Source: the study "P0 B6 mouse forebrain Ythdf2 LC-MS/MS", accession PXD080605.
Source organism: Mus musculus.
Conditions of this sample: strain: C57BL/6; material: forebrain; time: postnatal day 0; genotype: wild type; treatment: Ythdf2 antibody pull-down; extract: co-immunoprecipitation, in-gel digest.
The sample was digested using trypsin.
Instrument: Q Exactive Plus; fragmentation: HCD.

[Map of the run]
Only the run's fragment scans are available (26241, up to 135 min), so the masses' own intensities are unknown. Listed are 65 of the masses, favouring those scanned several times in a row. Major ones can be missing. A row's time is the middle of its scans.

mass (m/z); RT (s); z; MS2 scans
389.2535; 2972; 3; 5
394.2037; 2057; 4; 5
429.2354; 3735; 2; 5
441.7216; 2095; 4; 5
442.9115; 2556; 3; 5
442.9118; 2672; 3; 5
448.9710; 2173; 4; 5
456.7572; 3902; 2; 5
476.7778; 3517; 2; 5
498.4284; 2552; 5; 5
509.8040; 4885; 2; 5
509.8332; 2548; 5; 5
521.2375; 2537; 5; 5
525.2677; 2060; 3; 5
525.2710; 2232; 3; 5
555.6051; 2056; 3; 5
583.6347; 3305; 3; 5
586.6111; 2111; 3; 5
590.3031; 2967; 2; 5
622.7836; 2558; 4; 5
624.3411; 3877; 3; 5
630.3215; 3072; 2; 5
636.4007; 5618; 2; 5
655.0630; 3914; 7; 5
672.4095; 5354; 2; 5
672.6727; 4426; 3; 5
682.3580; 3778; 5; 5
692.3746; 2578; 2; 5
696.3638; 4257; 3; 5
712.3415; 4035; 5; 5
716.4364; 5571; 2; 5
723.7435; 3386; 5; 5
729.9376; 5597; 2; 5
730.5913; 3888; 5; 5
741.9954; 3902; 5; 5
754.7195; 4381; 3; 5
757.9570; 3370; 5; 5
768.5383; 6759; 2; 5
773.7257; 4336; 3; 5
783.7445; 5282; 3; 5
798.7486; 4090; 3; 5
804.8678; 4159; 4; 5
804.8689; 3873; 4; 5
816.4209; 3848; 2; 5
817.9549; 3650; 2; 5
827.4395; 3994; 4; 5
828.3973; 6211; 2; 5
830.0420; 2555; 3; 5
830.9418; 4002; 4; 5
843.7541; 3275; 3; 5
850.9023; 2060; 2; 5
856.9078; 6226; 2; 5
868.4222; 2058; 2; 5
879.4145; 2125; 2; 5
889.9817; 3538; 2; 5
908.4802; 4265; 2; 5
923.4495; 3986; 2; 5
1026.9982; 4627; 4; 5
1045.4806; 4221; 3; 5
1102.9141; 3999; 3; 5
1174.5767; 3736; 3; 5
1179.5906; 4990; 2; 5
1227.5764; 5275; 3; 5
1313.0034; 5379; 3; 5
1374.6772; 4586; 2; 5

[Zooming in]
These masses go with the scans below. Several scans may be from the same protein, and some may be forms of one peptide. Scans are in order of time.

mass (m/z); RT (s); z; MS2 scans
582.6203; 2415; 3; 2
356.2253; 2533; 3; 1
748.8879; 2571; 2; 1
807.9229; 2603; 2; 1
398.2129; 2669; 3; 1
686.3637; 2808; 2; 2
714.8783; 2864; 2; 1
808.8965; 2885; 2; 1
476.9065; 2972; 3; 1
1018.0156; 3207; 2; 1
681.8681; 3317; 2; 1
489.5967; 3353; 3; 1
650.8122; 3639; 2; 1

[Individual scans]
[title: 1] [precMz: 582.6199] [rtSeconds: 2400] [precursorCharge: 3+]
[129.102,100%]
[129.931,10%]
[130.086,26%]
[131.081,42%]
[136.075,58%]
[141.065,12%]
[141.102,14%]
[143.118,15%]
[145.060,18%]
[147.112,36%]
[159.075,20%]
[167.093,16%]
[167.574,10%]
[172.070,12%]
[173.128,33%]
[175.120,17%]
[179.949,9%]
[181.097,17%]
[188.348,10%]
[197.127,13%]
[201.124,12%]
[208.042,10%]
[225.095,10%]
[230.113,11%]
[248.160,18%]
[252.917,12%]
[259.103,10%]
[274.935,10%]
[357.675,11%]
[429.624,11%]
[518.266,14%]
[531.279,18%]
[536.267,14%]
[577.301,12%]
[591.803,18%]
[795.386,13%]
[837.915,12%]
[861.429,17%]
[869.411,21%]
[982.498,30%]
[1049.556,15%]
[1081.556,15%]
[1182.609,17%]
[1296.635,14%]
Assignments:
147.11	y1 +K
248.16	y2 +T
531.28	y4 +PE[+57.0215]
869.41	y7 +SHN
982.50	y8 +I
1081.56	y9 +V
1182.61	y10 +T
591.80	y10²⁺
837.92	y15²⁺
159.08	b2 +AS
129.10	y1-H2O
130.09	y1-NH3
141.07	b2-H2O
131.08	a2
145.06	int. SG
172.07	int. GN
173.13	int. TV-CO
201.12	int. TV
259.10	int. SGN
136.08	imm Y
Suggested sequence: ASGNYATVISHNPE[+57.0215]TK (prob. 70%)

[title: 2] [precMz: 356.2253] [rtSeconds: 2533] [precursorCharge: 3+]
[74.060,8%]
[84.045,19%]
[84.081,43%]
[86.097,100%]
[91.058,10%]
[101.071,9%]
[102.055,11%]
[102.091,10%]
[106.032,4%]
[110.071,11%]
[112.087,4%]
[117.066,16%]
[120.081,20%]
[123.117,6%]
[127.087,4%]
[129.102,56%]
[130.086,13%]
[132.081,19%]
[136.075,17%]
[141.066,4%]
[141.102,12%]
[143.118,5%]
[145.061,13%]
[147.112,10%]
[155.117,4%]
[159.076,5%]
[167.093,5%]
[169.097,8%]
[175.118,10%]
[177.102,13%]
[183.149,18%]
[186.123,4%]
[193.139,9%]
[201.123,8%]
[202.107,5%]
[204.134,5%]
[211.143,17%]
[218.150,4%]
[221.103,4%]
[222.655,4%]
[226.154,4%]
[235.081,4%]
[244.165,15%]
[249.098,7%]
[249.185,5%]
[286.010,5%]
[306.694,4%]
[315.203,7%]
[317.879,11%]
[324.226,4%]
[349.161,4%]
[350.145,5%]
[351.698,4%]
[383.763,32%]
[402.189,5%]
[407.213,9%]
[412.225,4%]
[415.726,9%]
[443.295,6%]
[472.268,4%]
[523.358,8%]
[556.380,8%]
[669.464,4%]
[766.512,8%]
Assignments:
147.11	y1 +K
74.06	y1²⁺
244.17	y2 +P
315.20	y3 +A
443.30	y4 +K
556.38	y5 +I
669.46	y6 +L
766.51	y7 +P
383.76	y7²⁺
145.06	b2 +SG
129.10	y1-H2O
130.09	y1-NH3
226.15	y2-H2O
117.07	a2
324.23	int. PLI
523.36	int. PLIKA
84.08	imm K-NH3
86.10	imm L/I
Suggested sequence: SGGVPLIKAPK (prob. 99%)

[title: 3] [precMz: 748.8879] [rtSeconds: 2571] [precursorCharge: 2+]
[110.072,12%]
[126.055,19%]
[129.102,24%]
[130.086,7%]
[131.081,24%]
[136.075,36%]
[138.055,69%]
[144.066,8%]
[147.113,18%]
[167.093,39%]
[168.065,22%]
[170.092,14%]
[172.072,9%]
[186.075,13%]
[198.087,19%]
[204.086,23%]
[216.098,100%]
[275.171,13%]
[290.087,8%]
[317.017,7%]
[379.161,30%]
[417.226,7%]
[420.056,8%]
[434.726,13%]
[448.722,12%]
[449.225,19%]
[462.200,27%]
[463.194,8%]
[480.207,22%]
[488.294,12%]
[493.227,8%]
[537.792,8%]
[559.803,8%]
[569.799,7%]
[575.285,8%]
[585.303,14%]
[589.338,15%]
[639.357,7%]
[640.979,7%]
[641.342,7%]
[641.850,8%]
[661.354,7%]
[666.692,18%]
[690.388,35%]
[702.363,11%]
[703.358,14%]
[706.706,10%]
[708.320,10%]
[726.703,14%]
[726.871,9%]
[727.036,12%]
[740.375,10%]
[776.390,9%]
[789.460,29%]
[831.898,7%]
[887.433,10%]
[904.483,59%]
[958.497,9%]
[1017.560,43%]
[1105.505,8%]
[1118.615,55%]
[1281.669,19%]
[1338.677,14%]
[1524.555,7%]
Assignments:
147.11	y1 +K
488.29	y4 +GQR
589.34	y5 +T
690.39	y6 +T
789.46	y7 +V
904.48	y8 +D
1017.56	y9 +L
1118.62	y10 +T
559.80	y10²⁺
1281.67	y11 +Y
641.34	y11²⁺
216.10	b2 +[+57.0215]-TG
379.16	b3 +Y
480.21	b4 +T
708.32	b6 +LD
129.10	y1-H2O
130.09	y1-NH3
198.09	b2-H2O
462.20	b4-H2O
575.29	b5-H2O
131.08	a1
740.38	p-NH3²⁺
493.23	int. YTLD
136.08	imm Y
Suggested sequence: [+57.0215]-TGYTLDVTTGQRK (prob. 70%)

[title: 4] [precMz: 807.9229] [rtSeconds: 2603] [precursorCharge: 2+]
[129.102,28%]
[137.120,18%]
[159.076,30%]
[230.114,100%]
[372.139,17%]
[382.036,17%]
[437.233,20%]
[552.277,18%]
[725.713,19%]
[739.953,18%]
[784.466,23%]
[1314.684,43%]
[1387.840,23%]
Assignments:
784.47	y8
1314.68	y14
159.08	b2 +SA
230.11	b3 +A
129.10	y1-H2O
Suggested sequence: SAAAPSASSTPTAIASPK (prob. 60%)

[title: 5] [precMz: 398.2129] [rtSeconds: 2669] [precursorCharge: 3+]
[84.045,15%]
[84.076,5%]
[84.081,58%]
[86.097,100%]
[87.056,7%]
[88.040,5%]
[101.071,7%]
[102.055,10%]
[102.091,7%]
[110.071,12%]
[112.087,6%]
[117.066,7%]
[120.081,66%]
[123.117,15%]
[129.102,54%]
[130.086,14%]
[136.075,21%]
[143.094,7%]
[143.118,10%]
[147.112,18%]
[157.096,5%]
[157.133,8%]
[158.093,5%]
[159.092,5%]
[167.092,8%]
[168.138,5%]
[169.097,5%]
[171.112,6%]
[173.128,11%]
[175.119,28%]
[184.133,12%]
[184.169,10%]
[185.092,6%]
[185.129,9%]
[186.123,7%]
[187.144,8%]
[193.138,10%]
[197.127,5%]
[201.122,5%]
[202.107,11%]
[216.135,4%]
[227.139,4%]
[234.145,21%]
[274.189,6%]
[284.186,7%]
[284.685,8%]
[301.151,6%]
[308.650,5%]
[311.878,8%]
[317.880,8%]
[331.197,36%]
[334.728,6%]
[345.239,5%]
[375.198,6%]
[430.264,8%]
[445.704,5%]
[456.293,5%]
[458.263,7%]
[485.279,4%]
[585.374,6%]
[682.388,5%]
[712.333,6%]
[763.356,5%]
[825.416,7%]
Assignments:
147.11	y1 +K
234.15	y2 +S
331.20	y3 +P
430.26	y4 +V
186.12	b1 +[+57.0215]-K
301.15	b2 +D
308.65	b5²⁺ +IDS
763.36	b6 +F
129.10	y1-H2O
130.09	y1-NH3
216.14	y2-H2O
157.10	y3-H2O²⁺
84.08	imm K-NH3
86.10	imm L/I
88.04	imm D
120.08	imm F
Suggested sequence: [+57.0215]-KDIDSFVPSK (prob. 65%) or K[+57.0215]DIDSFVPSK (prob. 10%)

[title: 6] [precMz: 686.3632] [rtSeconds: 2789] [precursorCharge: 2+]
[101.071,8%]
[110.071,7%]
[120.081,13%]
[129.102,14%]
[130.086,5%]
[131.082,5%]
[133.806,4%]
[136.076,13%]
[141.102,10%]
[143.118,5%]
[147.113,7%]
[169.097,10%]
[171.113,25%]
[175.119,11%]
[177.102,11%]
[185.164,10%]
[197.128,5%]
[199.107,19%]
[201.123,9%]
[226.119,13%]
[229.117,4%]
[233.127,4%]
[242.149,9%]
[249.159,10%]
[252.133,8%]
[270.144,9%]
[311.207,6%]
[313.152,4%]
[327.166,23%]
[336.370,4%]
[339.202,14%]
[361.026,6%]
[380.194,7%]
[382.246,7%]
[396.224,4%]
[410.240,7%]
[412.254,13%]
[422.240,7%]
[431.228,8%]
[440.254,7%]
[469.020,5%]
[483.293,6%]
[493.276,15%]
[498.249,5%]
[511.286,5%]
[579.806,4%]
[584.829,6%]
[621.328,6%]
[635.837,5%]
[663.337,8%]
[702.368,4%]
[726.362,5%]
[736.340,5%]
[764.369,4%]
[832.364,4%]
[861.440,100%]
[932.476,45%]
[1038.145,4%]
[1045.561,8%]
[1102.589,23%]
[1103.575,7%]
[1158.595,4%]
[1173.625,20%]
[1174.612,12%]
Assignments:
175.12	y1 +R
663.34	y6
861.44	y8 +PT
431.23	y8²⁺
932.48	y9 +A
1045.56	y10 +L
1102.59	y11 +G
1173.63	y12 +A
635.84	y13²⁺ +P
199.11	b2 +TP
270.14	b3 +A
327.17	b4 +G
440.25	b5 +L
511.29	b6 +A
252.13	b3-H2O
422.24	b5-H2O
493.28	b6-H2O
171.11	a2
242.15	a3
412.25	a5
483.29	a6
141.10	int. PA-CO
169.10	int. PA
201.12	int. LS
226.12	int. PAG
313.15	int. PTN
339.20	int. PAGL
410.24	int. PAGLA
Suggested sequence: TPAGLAPTNLSSSR (prob. 99%)

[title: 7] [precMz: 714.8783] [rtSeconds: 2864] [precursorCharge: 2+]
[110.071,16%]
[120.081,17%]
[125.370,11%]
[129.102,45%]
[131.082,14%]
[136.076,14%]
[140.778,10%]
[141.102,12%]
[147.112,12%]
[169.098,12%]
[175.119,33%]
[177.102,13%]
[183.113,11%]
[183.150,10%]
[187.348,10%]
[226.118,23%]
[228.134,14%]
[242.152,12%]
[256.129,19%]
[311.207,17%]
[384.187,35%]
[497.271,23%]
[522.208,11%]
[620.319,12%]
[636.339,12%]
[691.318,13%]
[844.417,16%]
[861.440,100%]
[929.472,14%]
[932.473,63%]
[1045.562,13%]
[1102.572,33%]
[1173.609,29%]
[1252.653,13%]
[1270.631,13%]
Assignments:
175.12	y1 +R
861.44	y8
932.47	y9 +A
1045.56	y10 +L
1102.57	y11 +G
1173.61	y12 +A
256.13	b2 +[+57.0215]-TP
384.19	b4 +AG
497.27	b5 +L
844.42	y8-NH3
1252.65	y13-H2O
131.08	a1
228.13	a2
141.10	int. PA-CO
169.10	int. PA
226.12	int. PAG
Suggested sequence: [+57.0215]-TPAGLAPTNLSSSR (prob. 35%)

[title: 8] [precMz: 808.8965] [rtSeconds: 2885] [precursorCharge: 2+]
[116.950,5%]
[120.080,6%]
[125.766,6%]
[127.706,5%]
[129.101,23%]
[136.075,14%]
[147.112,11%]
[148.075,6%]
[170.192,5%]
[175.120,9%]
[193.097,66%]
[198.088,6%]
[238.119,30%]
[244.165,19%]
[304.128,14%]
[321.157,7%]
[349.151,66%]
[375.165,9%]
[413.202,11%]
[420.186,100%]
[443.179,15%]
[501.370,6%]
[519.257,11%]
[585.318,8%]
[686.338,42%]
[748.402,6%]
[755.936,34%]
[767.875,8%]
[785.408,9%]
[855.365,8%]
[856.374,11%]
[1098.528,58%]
Assignments:
147.11	y1 +K
244.17	y2 +P
686.34	y6
785.41	y7 +V
1098.53	y10 +PSE
349.15	b2 +[+57.0215]-YQ
420.19	b3 +A
519.26	b4 +V
129.10	y1-H2O
193.10	a1
321.16	a2
413.20	int. VPSE
443.18	int. PSEE
136.08	imm Y
Suggested sequence: [+57.0215]-YQAVPSEVPSEEPK (prob. 75%)

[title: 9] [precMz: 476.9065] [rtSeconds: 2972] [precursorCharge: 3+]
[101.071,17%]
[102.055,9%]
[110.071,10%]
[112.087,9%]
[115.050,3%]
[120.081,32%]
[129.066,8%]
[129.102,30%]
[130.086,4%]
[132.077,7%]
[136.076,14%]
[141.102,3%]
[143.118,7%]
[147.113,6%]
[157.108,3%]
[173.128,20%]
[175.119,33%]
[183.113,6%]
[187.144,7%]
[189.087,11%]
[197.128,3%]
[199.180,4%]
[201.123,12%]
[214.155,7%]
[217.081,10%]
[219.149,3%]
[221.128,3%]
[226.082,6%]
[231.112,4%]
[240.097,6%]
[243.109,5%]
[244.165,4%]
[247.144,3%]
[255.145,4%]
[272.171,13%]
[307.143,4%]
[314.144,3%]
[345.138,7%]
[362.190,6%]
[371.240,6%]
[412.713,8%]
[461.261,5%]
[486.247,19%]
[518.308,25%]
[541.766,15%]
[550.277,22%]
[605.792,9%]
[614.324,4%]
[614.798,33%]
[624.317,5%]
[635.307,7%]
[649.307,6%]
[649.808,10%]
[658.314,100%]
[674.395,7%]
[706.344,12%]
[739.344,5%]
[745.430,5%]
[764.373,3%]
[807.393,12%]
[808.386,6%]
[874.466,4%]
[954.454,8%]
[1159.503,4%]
Assignments:
175.12	y1 +R
412.71	y6²⁺
486.25	y7²⁺ +F
550.28	y8²⁺ +Q
614.80	y9²⁺ +E
658.31	y10²⁺ +S
201.12	b2 +IS
157.11	y1-H2O
461.26	y3-NH3
807.39	y6-NH3
954.45	y7-NH3
541.77	y8-NH3²⁺
605.79	y9-H2O²⁺
649.31	y10-H2O²⁺
183.11	b2-H2O
173.13	a2
189.09	int. SE-CO
217.08	int. SE
345.14	int. SEQ
101.07	imm Q
102.06	imm E
112.09	imm R-NH3
120.08	imm F
Suggested sequence: ISEQFSAM[+57.0215]FRR (prob. 70%)

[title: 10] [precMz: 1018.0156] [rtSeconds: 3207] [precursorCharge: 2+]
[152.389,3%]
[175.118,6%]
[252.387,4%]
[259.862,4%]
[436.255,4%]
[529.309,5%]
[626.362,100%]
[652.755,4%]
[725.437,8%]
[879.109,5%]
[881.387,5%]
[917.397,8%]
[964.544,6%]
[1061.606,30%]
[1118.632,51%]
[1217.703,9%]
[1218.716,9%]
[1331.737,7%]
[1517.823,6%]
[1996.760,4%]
Assignments:
175.12	y1 +R
529.31	y5
626.36	y6 +P
725.44	y7 +V
964.54	y10 +PAA
1061.61	y11 +P
1118.63	y12 +G
1217.70	y13 +V
1331.74	y14 +N
1517.82	y16 +GE
917.40	b11
436.26	int. PPAAV
1218.72	y13 M+1
Suggested sequence: AASGGSSGENVGPPAAVPGPLSR (prob. 90%)

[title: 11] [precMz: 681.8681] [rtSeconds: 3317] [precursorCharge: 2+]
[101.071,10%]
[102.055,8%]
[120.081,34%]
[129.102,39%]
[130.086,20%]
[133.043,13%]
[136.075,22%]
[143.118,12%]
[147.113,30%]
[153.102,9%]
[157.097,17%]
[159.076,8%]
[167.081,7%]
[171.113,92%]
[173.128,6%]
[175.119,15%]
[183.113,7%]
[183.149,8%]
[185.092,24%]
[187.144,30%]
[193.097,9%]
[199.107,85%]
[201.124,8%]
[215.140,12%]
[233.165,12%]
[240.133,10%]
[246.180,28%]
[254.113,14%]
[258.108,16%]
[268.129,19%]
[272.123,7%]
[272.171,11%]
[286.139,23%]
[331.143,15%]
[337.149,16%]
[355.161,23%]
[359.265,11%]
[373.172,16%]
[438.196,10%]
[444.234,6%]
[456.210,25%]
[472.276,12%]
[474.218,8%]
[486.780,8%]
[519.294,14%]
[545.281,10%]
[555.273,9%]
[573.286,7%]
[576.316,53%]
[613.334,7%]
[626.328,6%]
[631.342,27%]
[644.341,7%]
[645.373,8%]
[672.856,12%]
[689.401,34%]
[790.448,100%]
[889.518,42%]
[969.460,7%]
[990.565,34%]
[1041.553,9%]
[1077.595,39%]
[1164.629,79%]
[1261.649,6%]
Assignments:
147.11	y1 +K
889.52	y7
990.57	y8 +T
1077.60	y9 +S
286.14	b3 +LDG
373.17	b4 +S
474.22	b5 +T
129.10	y1-H2O
130.09	y1-NH3
486.78	y8-H2O²⁺
268.13	b3-H2O
355.16	b4-H2O
456.21	b5-H2O
201.12	a2
672.86	p-H2O²⁺
102.06	imm E
Suggested sequence: LDGSTKSEERLK (prob. 60%) or LGDSTKSEERLK (prob. 25%)

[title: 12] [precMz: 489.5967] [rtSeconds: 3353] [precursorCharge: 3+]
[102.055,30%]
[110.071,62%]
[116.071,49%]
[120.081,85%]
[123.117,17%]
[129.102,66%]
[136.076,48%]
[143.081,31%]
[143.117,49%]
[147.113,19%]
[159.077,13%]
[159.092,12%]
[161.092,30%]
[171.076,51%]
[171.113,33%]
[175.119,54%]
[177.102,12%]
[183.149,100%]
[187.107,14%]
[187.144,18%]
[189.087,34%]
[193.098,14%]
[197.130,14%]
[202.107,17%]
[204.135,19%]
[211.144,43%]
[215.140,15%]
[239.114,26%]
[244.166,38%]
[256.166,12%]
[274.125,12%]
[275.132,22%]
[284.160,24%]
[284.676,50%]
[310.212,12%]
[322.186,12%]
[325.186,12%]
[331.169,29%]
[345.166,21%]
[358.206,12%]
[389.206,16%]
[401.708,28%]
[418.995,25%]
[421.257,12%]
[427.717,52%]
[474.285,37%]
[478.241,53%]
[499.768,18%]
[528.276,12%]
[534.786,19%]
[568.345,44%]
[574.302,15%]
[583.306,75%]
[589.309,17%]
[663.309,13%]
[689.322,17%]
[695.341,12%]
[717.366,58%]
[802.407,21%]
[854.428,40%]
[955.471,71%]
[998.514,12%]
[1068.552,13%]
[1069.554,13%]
Assignments:
175.12	y1 +R
474.29	y3 +WL
589.31	y4 +D
717.37	y5 +Q
854.43	y6 +H
427.72	y6²⁺
955.47	y7 +T
478.24	y7²⁺
1068.55	y8 +I
534.79	y8²⁺
583.31	y9²⁺ +P
389.21	y9³⁺
189.09	b2 +ST
574.30	y9-H2O²⁺
171.08	b2-H2O
284.16	b3-H2O
161.09	a2
110.07	imm H
159.09	imm W
1069.55	y8 M+1
Suggested sequence: STLPITHQDWLR (prob. 99%)

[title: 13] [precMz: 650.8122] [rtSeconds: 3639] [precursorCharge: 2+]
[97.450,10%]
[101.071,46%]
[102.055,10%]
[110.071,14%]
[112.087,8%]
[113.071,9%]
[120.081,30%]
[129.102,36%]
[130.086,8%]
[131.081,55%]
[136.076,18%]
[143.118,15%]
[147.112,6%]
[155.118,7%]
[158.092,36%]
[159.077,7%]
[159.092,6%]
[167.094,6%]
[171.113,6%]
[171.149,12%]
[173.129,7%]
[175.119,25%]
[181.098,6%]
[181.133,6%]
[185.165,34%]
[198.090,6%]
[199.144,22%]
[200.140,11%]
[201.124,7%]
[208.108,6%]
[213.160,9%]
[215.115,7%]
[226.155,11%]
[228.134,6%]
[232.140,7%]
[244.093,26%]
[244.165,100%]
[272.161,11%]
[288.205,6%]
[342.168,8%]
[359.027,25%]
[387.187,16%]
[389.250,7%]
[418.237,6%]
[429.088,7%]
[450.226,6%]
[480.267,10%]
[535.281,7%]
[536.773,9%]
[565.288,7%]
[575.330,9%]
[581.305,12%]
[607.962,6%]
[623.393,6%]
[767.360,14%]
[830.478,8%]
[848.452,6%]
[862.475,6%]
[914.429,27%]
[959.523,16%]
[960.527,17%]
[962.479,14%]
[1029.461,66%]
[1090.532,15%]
Assignments:
175.12	y1 +R
232.14	y2 +G
418.24	y4 +SV
581.31	y5 +Y
767.36	y7 +DA
914.43	y8 +F
1029.46	y9 +D
159.08	b1 +[+57.0215]-T
272.16	b2 +I
387.19	b3 +D
158.09	y1-NH3
215.12	y2-NH3
131.08	a1
244.17	a2
112.09	imm R-NH3
120.08	imm F
136.08	imm Y
Suggested sequence: [+57.0215]-TIDFDAYSVGR (prob. 85%)

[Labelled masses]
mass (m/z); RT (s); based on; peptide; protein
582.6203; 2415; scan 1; ASGNYATVISHNPE[+57.0215]TK (uncertain); Rpl8, if the peptide is right
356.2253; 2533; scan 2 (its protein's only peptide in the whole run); SGGVPLIKAPK; Rsbn1 (rests on one peptide)
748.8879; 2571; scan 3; [+57.0215]-TGYTLDVTTGQRK (uncertain); Hnrnpr, if the peptide is right
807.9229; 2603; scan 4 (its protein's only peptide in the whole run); SAAAPSASSTPTAIASPK (uncertain); Gabra3, if the peptide is right (rests on one peptide)
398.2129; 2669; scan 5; [+57.0215]-KDIDSFVPSK (uncertain); Dlat, if the peptide is right
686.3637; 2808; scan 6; TPAGLAPTNLSSSR; Srrm2
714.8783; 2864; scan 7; [+57.0215]-TPAGLAPTNLSSSR (only a guess); Srrm2, if the peptide is right
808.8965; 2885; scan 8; [+57.0215]-YQAVPSEVPSEEPK (uncertain); Eif2a, if the peptide is right
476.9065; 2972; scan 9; ISEQFSAM[+57.0215]FRR (uncertain); Tubb6, if the peptide is right
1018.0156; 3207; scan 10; AASGGSSGENVGPPAAVPGPLSR; Taok2 (or a close relative)
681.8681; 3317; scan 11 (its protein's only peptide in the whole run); LDGSTKSEERLK (uncertain); Ercc6l2, if the peptide is right (rests on one peptide)
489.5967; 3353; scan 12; STLPITHQDWLR; -
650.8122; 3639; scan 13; [+57.0215]-TIDFDAYSVGR; Crmp1